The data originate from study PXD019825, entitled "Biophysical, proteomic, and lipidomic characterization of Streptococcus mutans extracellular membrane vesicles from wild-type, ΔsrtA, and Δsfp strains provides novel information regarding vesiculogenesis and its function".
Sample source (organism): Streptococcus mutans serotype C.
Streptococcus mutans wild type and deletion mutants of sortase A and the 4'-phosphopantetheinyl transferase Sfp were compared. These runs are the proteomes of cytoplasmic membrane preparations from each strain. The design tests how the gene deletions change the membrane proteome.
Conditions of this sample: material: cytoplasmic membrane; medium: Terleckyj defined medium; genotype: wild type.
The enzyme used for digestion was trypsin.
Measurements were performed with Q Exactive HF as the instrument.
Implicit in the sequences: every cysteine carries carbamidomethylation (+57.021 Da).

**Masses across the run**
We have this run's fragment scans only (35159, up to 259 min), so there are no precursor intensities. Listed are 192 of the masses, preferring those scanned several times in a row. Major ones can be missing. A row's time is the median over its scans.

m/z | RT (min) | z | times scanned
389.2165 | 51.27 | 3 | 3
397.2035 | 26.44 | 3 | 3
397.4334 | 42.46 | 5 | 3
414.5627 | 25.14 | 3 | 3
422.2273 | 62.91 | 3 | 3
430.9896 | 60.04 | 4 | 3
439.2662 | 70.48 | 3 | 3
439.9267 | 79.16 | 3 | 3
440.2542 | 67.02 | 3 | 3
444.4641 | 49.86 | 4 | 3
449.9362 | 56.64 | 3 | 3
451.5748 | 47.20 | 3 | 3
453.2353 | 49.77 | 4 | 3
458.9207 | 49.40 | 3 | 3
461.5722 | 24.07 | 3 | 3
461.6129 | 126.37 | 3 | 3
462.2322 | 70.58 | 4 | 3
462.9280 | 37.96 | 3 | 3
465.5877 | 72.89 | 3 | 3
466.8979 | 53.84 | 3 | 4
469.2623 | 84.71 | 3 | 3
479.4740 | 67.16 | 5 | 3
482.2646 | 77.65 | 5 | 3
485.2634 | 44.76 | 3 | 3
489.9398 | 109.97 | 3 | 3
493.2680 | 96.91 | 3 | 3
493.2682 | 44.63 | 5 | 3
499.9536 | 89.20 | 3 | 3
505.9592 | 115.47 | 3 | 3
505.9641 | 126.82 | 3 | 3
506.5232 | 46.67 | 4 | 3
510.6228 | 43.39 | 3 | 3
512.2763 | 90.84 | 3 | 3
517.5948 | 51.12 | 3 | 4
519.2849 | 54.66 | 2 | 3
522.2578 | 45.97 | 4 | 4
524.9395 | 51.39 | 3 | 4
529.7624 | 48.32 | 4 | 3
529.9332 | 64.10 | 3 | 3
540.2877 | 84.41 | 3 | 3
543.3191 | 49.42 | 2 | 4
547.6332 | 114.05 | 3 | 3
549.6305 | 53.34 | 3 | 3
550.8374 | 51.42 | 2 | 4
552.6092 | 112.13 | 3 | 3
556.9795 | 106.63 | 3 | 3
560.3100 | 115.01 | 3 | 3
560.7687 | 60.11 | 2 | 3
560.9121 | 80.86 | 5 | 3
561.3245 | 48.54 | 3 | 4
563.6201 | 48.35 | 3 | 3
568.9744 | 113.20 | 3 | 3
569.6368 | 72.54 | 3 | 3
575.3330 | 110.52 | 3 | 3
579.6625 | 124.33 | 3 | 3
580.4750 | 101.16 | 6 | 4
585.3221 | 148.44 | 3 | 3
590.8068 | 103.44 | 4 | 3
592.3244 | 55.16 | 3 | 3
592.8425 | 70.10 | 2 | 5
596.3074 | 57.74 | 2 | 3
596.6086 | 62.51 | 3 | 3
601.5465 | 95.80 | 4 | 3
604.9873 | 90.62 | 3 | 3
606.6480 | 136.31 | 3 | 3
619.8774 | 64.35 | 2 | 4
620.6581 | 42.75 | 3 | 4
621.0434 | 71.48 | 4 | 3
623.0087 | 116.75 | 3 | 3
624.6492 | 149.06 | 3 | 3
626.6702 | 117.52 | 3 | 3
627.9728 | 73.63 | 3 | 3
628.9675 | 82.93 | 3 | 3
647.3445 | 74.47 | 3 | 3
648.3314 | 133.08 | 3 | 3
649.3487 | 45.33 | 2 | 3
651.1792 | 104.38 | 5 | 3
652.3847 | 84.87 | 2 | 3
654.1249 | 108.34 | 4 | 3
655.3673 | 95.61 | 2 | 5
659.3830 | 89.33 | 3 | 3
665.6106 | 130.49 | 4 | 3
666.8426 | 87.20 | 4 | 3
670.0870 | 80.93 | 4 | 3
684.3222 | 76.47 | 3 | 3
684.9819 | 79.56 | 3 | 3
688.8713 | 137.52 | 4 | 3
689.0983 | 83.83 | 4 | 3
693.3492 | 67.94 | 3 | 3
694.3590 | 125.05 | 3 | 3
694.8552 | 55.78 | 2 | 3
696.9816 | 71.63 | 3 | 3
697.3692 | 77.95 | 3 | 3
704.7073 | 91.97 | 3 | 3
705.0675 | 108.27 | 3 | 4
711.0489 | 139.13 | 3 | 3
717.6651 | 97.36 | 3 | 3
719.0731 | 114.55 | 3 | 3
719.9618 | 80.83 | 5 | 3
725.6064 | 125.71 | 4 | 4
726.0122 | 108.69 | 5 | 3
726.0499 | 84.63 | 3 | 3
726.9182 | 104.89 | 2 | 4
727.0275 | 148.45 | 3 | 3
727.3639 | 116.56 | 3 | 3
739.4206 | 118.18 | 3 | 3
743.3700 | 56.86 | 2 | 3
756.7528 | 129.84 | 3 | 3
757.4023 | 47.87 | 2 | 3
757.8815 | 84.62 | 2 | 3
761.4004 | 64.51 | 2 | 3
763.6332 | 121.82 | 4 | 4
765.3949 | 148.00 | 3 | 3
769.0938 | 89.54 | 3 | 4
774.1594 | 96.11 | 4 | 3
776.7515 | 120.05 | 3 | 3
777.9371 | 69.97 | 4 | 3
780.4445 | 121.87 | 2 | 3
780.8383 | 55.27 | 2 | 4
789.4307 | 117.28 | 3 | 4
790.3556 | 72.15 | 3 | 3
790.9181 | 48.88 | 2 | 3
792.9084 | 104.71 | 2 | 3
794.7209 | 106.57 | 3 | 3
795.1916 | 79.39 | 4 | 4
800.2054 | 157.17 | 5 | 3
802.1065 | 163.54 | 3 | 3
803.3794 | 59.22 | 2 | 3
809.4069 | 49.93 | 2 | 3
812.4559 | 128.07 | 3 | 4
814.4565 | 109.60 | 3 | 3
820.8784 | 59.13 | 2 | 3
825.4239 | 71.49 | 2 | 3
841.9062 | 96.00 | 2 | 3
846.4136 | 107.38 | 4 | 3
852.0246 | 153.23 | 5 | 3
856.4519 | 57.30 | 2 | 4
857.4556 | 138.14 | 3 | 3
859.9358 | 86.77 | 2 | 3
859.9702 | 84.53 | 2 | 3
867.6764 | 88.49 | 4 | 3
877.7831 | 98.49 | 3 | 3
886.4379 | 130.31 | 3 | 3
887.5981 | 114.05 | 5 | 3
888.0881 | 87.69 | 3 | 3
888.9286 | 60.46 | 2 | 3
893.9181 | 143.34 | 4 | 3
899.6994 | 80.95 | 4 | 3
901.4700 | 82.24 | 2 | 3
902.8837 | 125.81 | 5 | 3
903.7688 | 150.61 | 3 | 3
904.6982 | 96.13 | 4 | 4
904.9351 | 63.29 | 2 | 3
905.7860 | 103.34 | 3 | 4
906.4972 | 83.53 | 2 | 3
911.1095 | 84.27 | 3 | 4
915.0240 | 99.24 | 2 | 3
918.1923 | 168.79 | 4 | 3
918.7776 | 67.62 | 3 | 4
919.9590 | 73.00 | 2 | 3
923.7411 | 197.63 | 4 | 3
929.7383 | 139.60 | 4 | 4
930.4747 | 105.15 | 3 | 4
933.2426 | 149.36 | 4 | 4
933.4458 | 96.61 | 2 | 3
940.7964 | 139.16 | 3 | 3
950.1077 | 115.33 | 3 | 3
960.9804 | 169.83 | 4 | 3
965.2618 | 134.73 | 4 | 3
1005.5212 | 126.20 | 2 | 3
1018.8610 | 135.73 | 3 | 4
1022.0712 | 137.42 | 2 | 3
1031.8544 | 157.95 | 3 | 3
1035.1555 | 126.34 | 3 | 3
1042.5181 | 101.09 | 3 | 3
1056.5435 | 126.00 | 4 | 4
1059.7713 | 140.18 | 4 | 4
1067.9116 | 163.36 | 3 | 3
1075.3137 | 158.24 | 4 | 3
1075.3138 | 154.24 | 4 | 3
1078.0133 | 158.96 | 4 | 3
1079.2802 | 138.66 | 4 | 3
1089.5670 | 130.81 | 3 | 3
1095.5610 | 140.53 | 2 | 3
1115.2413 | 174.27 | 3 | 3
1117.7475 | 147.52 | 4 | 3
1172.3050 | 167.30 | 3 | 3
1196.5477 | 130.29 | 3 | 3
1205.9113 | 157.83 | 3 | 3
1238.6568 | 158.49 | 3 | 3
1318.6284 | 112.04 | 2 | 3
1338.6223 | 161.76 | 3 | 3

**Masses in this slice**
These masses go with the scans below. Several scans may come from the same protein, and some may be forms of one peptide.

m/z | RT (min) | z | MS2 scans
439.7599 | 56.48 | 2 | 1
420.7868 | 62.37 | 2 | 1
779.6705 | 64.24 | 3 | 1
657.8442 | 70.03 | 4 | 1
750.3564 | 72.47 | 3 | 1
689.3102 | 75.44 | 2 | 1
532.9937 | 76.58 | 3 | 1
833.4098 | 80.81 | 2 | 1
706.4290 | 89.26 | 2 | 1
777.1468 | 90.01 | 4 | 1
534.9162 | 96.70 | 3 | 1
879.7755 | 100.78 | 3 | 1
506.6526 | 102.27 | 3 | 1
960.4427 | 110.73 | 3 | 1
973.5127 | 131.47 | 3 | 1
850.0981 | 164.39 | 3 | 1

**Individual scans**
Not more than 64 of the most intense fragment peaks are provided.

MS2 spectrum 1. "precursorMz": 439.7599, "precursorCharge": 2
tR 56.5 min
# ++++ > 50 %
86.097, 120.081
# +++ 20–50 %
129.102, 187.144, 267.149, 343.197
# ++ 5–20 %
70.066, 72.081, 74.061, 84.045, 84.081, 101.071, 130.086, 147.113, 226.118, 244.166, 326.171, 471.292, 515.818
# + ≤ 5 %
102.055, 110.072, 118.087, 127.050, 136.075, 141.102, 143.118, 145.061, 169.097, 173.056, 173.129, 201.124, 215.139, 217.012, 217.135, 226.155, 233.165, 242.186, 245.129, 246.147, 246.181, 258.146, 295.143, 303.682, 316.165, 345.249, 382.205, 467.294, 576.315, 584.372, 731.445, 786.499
Matches:
- FFIKPQV, probability 0.99
Protein: Putative ABC transporter ATP-binding protein (abcX, P72477)
Peak assignments: 70.066 = imm(P); 72.081 = imm(V); 84.045 = imm(Q-NH3); 84.081 = imm(K-NH3); 86.097 = imm(L/I); 101.071 = imm(Q); 118.087 = y(1); 120.081 = imm(F); 226.118 = internal PQ; 226.155 = internal KP; 242.186 = internal IK; 246.147 = y(2); 267.149 = a(2); 295.143 = b(2); 326.171 = y(3)-NH3; 343.197 = y(3); 467.294 = internal IKPQ; 471.292 = y(4); 584.372 = y(5); 731.445 = y(6)

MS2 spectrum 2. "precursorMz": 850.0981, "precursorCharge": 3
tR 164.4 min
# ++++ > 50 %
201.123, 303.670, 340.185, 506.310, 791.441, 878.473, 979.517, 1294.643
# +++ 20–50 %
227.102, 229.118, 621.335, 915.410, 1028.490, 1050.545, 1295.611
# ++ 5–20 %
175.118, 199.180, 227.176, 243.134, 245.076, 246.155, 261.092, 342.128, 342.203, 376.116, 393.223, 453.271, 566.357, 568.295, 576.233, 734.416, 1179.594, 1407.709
Matches:
- SLMEDPEIIILDEATSGLDLFAR, probability 0.99
Protein: Putative ABC transporter ATP-binding protein (abcX, P72477)
Peak assignments: 175.118 = y(1); 199.180 = internal II-CO; 201.123 = b(2); 227.102 = internal PE; 227.176 = internal II; 229.118 = internal LD; 243.134 = internal EI; 245.076 = internal ED; 246.155 = y(2); 261.092 = internal ME; 340.185 = internal PEI; 342.128 = internal EDP; 342.203 = internal ILD; 376.116 = internal MED; 393.223 = y(3); 453.271 = internal PEII; 506.310 = y(4); 566.357 = internal PEIII; 576.233 = b(5); 621.335 = y(5); 734.416 = y(6); 791.441 = y(7); 878.473 = y(8); 915.410 = b(8); 979.517 = y(9); 1028.490 = b(9); 1050.545 = y(10); 1179.594 = y(11); 1407.709 = y(13)

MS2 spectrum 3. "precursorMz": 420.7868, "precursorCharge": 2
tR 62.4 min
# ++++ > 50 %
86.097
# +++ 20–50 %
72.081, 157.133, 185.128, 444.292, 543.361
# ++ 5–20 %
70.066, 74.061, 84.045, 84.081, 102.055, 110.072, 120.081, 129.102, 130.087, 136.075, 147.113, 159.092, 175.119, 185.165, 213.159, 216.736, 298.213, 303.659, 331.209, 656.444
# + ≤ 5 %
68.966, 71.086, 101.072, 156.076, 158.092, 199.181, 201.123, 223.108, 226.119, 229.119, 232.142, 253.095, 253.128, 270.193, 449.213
Matches:
- ALLVLVGR, probability 0.99
Protein: PhoH-like protein (IGS65_000655, A0AAX1K2P1)
Peak assignments: 72.081 = imm(V); 86.097 = imm(L/I); 157.133 = a(2); 158.092 = y(1)-NH3; 175.119 = y(1); 185.128 = b(2); 185.165 = internal LV-CO; 213.159 = internal LV; 232.142 = y(2); 298.213 = b(3); 331.209 = y(3); 444.292 = y(4); 543.361 = y(5); 656.444 = y(6)

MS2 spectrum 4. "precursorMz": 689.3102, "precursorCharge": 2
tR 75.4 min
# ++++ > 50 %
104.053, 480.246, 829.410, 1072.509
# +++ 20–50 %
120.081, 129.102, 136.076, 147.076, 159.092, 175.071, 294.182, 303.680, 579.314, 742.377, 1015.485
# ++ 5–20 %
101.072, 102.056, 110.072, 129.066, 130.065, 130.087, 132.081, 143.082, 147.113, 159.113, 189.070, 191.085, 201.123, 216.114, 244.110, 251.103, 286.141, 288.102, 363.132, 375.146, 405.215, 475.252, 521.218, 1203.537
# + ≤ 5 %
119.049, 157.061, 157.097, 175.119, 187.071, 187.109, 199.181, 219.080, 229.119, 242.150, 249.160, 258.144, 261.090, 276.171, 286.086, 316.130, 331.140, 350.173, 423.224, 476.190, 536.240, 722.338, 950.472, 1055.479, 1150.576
Matches:
- SSMGWSYVGEFK, probability 0.99
Protein: MORN repeat protein (IGS65_007980, A0AAX1K1H2)
Peak assignments: 102.056 = imm(E); 104.053 = imm(M); 120.081 = imm(F); 129.102 = y(1)-H2O; 130.087 = y(1)-NH3; 136.076 = imm(Y); 147.076 = a(2); 147.113 = y(1); 157.061 = b(2)-H2O; 157.097 = internal VG; 159.092 = imm(W); 175.071 = b(2); 187.071 = internal GE; 189.070 = internal MG; 191.085 = internal SM-CO; 216.114 = internal GW-CO; 219.080 = internal SM; 244.110 = internal GW; 251.103 = internal SY; 276.171 = y(2)-H2O; 286.141 = internal VGE; 288.102 = b(3)-H2O; 294.182 = y(2); 331.140 = internal GWS; 350.173 = internal SYV; 363.132 = b(4); 375.146 = internal MGW; 405.215 = y(3)-H2O; 423.224 = y(3); 480.246 = y(4); 579.314 = y(5); 742.377 = y(6); 829.410 = y(7); 1015.485 = y(8); 1055.479 = y(9)-NH3; 1072.509 = y(9); 1203.537 = y(10)

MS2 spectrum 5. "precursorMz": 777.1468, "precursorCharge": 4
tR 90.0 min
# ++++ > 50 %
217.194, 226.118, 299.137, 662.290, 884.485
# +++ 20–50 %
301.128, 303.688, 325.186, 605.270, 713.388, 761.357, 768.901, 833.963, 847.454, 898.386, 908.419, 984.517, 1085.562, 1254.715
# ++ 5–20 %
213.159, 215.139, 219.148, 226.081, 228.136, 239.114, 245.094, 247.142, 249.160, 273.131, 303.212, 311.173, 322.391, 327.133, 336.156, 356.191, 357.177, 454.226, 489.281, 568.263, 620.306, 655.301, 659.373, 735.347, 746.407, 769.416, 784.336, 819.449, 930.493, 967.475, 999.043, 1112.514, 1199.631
Matches:
- YYPQVENSENITIQNLLTHTSGLADRK selected as M+1, probability 0.80
- something unlisted, probability 0.20
Protein: Serine hydrolase (IGS65_003695, A0AAX1K4A0), if the peptide is right
Peak assignments: 299.137 = a(2); 303.212 = y(2); 325.186 = internal PQV; 327.133 = b(2); 356.191 = internal IQN; 357.177 = internal QVE; 454.226 = internal PQVE; 489.281 = y(4); 655.301 = internal PQVENS; 659.373 = y(6); 713.388 = y(13)(2+); 746.407 = y(7); 768.901 = y(14)-NH3(2+); 833.963 = y(15)(2+); 847.454 = y(8); 884.485 = y(16)(2+); 967.475 = y(9)-NH3; 984.517 = y(9); 1085.562 = y(10)

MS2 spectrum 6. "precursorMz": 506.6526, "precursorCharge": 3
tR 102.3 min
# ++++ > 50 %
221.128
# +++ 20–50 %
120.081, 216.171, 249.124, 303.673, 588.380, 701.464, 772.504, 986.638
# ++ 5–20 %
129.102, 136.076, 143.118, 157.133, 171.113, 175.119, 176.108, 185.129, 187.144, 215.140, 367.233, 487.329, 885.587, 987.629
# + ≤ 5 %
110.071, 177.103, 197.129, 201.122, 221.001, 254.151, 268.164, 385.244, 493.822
Matches:
- TFLAVTLAITALKR, probability 0.99
Protein: PhoH-like protein (IGS65_000655, A0AAX1K2P1)
Peak assignments: 120.081 = imm(F); 143.118 = internal AV-CO; 157.133 = internal LA-CO; 171.113 = internal AV; 175.119 = y(1); 185.129 = internal LA; 187.144 = internal TL-CO; 197.129 = internal TL-H2O; 201.122 = internal VT; 215.140 = internal TL; 221.128 = a(2); 249.124 = b(2); 385.244 = internal LAVT; 487.329 = y(4); 493.822 = y(9)(2+); 588.380 = y(5); 701.464 = y(6); 772.504 = y(7); 885.587 = y(8); 986.638 = y(9)

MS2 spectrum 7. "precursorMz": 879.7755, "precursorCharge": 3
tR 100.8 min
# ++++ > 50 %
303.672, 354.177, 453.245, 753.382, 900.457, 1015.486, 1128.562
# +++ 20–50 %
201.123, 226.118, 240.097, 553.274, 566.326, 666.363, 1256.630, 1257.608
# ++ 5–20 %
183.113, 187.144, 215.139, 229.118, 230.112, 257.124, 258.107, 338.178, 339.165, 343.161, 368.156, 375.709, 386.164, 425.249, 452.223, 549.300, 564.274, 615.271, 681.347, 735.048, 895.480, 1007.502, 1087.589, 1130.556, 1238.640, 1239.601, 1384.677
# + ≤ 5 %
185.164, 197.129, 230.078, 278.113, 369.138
Matches:
- EVPQQVLTTQEQQLDFSLTNYR, probability 0.99
Protein: Serine hydrolase (IGS65_003695, A0AAX1K4A0)
Peak assignments: 187.144 = internal LT-CO; 197.129 = internal VP; 201.123 = a(2); 215.139 = internal LT; 226.118 = internal PQ; 229.118 = b(2); 230.112 = internal TQ; 240.097 = internal QE-H2O; 257.124 = internal QQ; 258.107 = internal QE; 278.113 = internal NY; 338.178 = y(2); 354.177 = internal PQQ; 368.156 = internal QEQ-H2O; 386.164 = internal QEQ; 452.223 = y(3); 453.245 = internal VPQQ; 553.274 = y(4); 564.274 = b(5)-H2O; 566.326 = internal PQQVL; 666.363 = y(5); 681.347 = b(6); 753.382 = y(6); 895.480 = b(8); 900.457 = y(7); 1015.486 = y(8); 1128.562 = y(9); 1238.640 = y(10)-H2O; 1239.601 = y(10)-NH3; 1256.630 = y(10); 1384.677 = y(11)

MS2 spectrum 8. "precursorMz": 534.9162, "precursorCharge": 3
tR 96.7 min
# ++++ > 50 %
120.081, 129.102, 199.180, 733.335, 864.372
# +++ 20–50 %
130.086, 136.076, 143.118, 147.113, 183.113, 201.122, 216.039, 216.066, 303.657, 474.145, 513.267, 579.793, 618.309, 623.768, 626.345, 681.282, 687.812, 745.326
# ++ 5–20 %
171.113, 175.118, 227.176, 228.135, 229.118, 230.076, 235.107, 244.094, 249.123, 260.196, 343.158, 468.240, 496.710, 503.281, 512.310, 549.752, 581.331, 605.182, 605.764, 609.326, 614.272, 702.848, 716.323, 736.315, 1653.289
Matches: no reliable match

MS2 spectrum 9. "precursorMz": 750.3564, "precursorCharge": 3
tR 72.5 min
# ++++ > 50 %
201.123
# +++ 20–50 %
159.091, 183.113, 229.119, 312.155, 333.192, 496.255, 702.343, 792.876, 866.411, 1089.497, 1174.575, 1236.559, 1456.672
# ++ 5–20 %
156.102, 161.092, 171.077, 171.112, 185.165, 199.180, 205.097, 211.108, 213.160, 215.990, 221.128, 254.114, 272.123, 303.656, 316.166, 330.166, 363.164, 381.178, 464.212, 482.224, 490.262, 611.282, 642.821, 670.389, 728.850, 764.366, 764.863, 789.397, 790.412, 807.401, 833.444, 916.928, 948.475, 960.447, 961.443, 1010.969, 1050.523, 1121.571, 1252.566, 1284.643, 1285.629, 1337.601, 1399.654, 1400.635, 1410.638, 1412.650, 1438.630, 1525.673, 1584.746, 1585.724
Matches:
- EVTSTFGAGDYASRPVDYWK, probability 0.99
Protein: Serine hydrolase (IGS65_003695, A0AAX1K4A0)
Peak assignments: 159.091 = imm(W); 201.123 = a(2); 205.097 = internal FG; 211.108 = b(2)-H2O; 229.119 = b(2); 312.155 = b(3)-H2O; 316.166 = y(2)-NH3; 330.166 = b(3); 333.192 = y(2); 496.255 = y(3); 611.282 = y(4); 642.821 = y(10)(2+); 728.850 = y(12)(2+); 764.366 = y(13)(2+); 764.863 = y(13)(2+) iso1; 789.397 = y(6)-H2O; 792.876 = y(14)(2+); 807.401 = y(6); 866.411 = y(15)(2+); 916.928 = y(16)(2+); 960.447 = y(17)(2+); 1010.969 = y(18)(2+); 1050.523 = y(8); 1121.571 = y(9); 1284.643 = y(10); 1399.654 = y(11); 1456.672 = y(12); 1584.746 = y(14)

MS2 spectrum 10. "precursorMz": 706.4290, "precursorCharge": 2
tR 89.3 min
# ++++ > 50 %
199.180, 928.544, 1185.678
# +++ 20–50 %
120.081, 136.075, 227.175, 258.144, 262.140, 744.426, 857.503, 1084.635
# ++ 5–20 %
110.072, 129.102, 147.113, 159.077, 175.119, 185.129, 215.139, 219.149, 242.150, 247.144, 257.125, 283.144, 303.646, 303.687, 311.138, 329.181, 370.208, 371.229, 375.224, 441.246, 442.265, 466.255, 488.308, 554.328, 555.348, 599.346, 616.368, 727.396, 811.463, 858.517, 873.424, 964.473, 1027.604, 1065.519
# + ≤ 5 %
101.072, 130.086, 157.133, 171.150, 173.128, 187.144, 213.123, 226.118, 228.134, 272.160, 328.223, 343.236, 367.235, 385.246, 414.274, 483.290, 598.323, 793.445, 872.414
Matches:
- LITGVAIQQLIDK, probability 0.99
Protein: Serine hydrolase (IGS65_003695, A0AAX1K4A0)
Peak assignments: 101.072 = imm(Q); 129.102 = y(1)-H2O; 130.086 = y(1)-NH3; 147.113 = y(1); 157.133 = internal AI-CO; 159.077 = internal TG; 185.129 = internal AI; 187.144 = internal IT-CO; 199.180 = a(2); 215.139 = internal IT; 227.175 = b(2); 228.134 = internal GVA; 242.150 = internal IQ; 257.125 = internal QQ; 258.144 = internal TGV; 262.140 = y(2); 272.160 = internal ITG; 328.223 = b(3); 329.181 = internal TGVA; 367.235 = b(4)-H2O; 370.208 = internal IQQ; 371.229 = internal ITGV; 375.224 = y(3); 385.246 = b(4); 441.246 = internal AIQQ; 483.290 = internal IQQL; 488.308 = y(4); 555.348 = b(6); 599.346 = y(5)-NH3; 616.368 = y(5); 727.396 = y(6)-NH3; 744.426 = y(6); 857.503 = y(7); 928.544 = y(8); 1027.604 = y(9); 1084.635 = y(10); 1185.678 = y(11)

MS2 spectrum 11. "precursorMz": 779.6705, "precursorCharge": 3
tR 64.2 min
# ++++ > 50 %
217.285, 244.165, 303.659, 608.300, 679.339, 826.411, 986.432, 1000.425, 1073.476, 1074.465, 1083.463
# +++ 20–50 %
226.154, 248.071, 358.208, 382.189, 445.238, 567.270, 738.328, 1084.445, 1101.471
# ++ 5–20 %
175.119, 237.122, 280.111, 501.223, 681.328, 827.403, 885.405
Matches:
- MLHANGGGFDTYSCFAYSNPK, probability 0.99
Protein: Serine hydrolase (IGS65_003695, A0AAX1K4A0)
Peak assignments: 226.154 = y(2)-H2O; 244.165 = y(2); 248.071 = internal SC; 358.208 = y(3); 382.189 = b(3); 445.238 = y(4); 567.270 = b(5); 608.300 = y(5); 679.339 = y(6); 738.328 = b(8); 826.411 = y(7); 885.405 = b(9); 986.432 = y(8); 1000.425 = b(10); 1073.476 = y(9); 1083.463 = b(11)-H2O; 1084.445 = b(11)-NH3; 1101.471 = b(11)

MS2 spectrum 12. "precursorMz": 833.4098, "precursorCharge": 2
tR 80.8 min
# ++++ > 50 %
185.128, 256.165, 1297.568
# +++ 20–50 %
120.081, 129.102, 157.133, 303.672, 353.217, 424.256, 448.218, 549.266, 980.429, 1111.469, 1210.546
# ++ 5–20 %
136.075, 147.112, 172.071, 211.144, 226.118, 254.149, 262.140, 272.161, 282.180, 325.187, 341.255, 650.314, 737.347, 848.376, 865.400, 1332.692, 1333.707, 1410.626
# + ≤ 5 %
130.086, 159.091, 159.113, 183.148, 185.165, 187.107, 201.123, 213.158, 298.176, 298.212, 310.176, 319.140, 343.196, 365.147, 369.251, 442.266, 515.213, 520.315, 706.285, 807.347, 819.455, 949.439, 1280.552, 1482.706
Matches:
- LAALSVMDQSTTWDK, probability 0.99
Protein: Serine hydrolase (IGS65_003695, A0AAX1K4A0)
Peak assignments: 129.102 = y(1)-H2O; 130.086 = y(1)-NH3; 147.112 = y(1); 157.133 = a(2); 159.091 = imm(W); 159.113 = internal SV-CO; 185.128 = b(2); 187.107 = internal SV; 201.123 = internal LS; 254.149 = internal ALS-H2O; 256.165 = b(3); 262.140 = y(2); 272.161 = internal ALS; 341.255 = a(4); 343.196 = internal AALS; 369.251 = b(4); 448.218 = y(3); 549.266 = y(4); 650.314 = y(5); 737.347 = y(6); 848.376 = y(7)-NH3; 865.400 = y(7); 980.429 = y(8); 1111.469 = y(9); 1210.546 = y(10); 1280.552 = y(11)-NH3; 1297.568 = y(11)

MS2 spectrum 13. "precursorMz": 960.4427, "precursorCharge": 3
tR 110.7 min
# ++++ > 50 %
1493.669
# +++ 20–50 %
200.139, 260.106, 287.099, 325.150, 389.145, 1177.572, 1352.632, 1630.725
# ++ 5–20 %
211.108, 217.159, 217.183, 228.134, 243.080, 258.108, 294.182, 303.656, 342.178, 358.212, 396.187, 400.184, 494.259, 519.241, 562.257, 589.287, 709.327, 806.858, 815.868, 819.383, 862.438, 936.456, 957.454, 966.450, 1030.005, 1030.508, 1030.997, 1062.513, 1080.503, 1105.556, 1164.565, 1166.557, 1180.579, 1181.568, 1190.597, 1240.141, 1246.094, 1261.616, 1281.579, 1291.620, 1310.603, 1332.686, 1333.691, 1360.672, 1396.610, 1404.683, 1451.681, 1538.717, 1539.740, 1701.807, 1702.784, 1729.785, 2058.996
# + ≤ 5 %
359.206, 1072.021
Matches:
- MQEYSVEVALVHPDDMVNLFGSNER, probability 0.90
Protein: PhoH-like protein (IGS65_000655, A0AAX1K2P1)
Peak assignments: 243.080 = b(2)-NH3; 260.106 = b(2); 389.145 = b(3); 562.257 = y(5); 709.327 = y(6); 806.858 = y(14)-H2O(2+); 815.868 = y(14)(2+); 936.456 = y(8); 957.454 = y(17)(2+); 1062.513 = y(19)-H2O(2+); 1164.565 = y(21)(2+); 1166.557 = y(10); 1246.094 = y(22)(2+); 1281.579 = y(11); 1310.603 = y(23)(2+); 1396.610 = y(12); 1493.669 = y(13); 1630.725 = y(14); 1729.785 = y(15)

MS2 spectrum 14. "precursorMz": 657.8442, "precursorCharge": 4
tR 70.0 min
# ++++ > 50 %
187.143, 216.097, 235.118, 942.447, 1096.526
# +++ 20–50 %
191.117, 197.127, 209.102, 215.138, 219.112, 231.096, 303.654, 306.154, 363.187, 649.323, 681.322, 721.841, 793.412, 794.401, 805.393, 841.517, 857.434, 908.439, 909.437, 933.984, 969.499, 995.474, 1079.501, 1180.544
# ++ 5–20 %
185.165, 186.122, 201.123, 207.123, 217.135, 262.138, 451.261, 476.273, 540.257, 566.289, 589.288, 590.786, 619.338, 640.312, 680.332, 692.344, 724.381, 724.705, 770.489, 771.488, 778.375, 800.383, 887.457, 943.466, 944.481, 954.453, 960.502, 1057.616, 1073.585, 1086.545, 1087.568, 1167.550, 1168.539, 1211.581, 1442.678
Matches:
- ITELPHAPTILYVTHHAEEITDK, probability 0.99
Protein: Putative ABC transporter ATP-binding protein (abcX, P72477)
Peak assignments: 187.143 = a(2); 197.127 = b(2)-H2O; 215.138 = b(2); 262.138 = y(2); 306.154 = internal PHA; 363.187 = y(3); 476.273 = y(4); 540.257 = y(9)(2+); 590.786 = y(10)(2+); 640.312 = y(11)(2+); 692.344 = y(18)(3+); 721.841 = y(12)(2+); 724.705 = y(19)(3+); 778.375 = y(13)(2+); 805.393 = y(7); 933.984 = y(16)(2+); 942.447 = y(8); 960.502 = b(9); 969.499 = y(17)(2+); 1073.585 = b(10); 1079.501 = y(9); 1086.545 = y(19)(2+); 1180.544 = y(10); 1442.678 = y(12)

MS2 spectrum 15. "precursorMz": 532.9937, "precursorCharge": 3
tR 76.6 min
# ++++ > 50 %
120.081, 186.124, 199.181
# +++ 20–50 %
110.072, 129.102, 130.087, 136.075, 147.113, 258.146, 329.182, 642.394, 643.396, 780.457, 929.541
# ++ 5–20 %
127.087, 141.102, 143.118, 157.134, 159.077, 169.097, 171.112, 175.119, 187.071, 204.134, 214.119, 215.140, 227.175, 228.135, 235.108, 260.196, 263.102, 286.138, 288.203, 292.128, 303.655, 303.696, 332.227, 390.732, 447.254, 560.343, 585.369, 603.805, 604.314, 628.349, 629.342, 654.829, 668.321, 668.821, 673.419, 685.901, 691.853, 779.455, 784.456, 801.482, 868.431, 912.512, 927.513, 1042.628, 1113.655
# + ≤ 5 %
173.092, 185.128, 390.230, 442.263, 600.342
Relative to scan 10, the neutral mass is about 185.12 Da heavier. Shared peaks include that scan's b(2) and y(1). Moved by the same mass: that scan's y(2) to 447.254 (y(4) here), y(3) to 560.343 (y(5) here), y(4) to 673.419 (y(6) here), y(5) to 801.482 (y(7) here), y(6) to 929.541 (y(8) here).
Matches:
- LITGVAIQQLIDKGK, probability 0.99
Protein: Serine hydrolase (IGS65_003695, A0AAX1K4A0)
Peak assignments: 129.102 = y(1)-H2O; 130.087 = y(1)-NH3; 147.113 = y(1); 186.124 = y(2)-H2O; 199.181 = a(2); 204.134 = y(2); 227.175 = b(2); 228.135 = internal GVA; 258.146 = internal TGV; 329.182 = internal TGVA; 332.227 = y(3); 447.254 = y(4); 560.343 = y(5); 673.419 = y(6); 685.901 = y(13)(2+); 779.455 = b(8)-NH3; 784.456 = y(7)-NH3; 801.482 = y(7); 912.512 = y(8)-NH3; 929.541 = y(8); 1042.628 = y(9); 1113.655 = y(10)

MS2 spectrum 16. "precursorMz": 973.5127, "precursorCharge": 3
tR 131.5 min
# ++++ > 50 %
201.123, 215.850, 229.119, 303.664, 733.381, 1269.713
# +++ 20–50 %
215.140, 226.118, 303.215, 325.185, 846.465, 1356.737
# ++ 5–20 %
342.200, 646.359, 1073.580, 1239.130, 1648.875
Matches:
- DIITPQVLENFYESPVNIISIDDKR, probability 0.90
Protein: Putative ABC transporter ATP-binding protein (abcX, P72477)
Peak assignments: 201.123 = a(2); 215.140 = internal IT; 226.118 = internal PQ; 229.119 = b(2); 303.215 = y(2); 325.185 = internal PQV; 342.200 = b(3); 646.359 = y(5); 733.381 = y(6); 846.465 = y(7); 1073.580 = y(9); 1269.713 = y(11); 1356.737 = y(12); 1648.875 = y(14)

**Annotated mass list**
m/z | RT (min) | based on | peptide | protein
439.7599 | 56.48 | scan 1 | FFIKPQV | abcX
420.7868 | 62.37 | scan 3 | ALLVLVGR | PhoH-like protein (A0AAX1K2P1)
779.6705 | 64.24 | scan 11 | MLHANGGGFDTYSCFAYSNPK | Serine hydrolase (A0AAX1K4A0)
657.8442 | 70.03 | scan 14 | ITELPHAPTILYVTHHAEEITDK | abcX
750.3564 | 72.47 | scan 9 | EVTSTFGAGDYASRPVDYWK | Serine hydrolase (A0AAX1K4A0)
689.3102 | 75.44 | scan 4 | SSMGWSYVGEFK | MORN repeat protein (A0AAX1K1H2)
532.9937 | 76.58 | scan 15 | LITGVAIQQLIDKGK | Serine hydrolase (A0AAX1K4A0)
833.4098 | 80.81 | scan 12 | LAALSVMDQSTTWDK | Serine hydrolase (A0AAX1K4A0)
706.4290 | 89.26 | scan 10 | LITGVAIQQLIDK | Serine hydrolase (A0AAX1K4A0)
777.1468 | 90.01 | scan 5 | YYPQVENSENITIQNLLTHTSGLADRK selected as M+1 (uncertain) | Serine hydrolase (A0AAX1K4A0), if the peptide is right
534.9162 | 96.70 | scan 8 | unknown | -
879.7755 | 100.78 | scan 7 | EVPQQVLTTQEQQLDFSLTNYR | Serine hydrolase (A0AAX1K4A0)
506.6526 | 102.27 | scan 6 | TFLAVTLAITALKR | PhoH-like protein (A0AAX1K2P1)
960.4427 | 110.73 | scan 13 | MQEYSVEVALVHPDDMVNLFGSNER | PhoH-like protein (A0AAX1K2P1)
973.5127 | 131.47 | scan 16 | DIITPQVLENFYESPVNIISIDDKR | abcX
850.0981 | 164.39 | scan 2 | SLMEDPEIIILDEATSGLDLFAR | abcX

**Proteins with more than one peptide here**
- Scans 1, 2, 14 and 16: 4 peptides of Putative ABC transporter ATP-binding protein (abcX, P72477). These scans cover residues 155-177, 187-209 and 229-260 of its 260 residues.
- Scans 3, 6 and 13: 3 peptides of PhoH-like protein (IGS65_000655, A0AAX1K2P1). These scans cover residues 1-25, 64-71 and 143-156 of its 321 residues.
- Scans 7, 9, 10, 11, 12 and 15: 6 peptides of Serine hydrolase (IGS65_003695, A0AAX1K4A0). These scans cover residues 94-108, 145-166, 224-238, 242-261 and 298-318 of its 359 residues. Scan 5 may belong here too.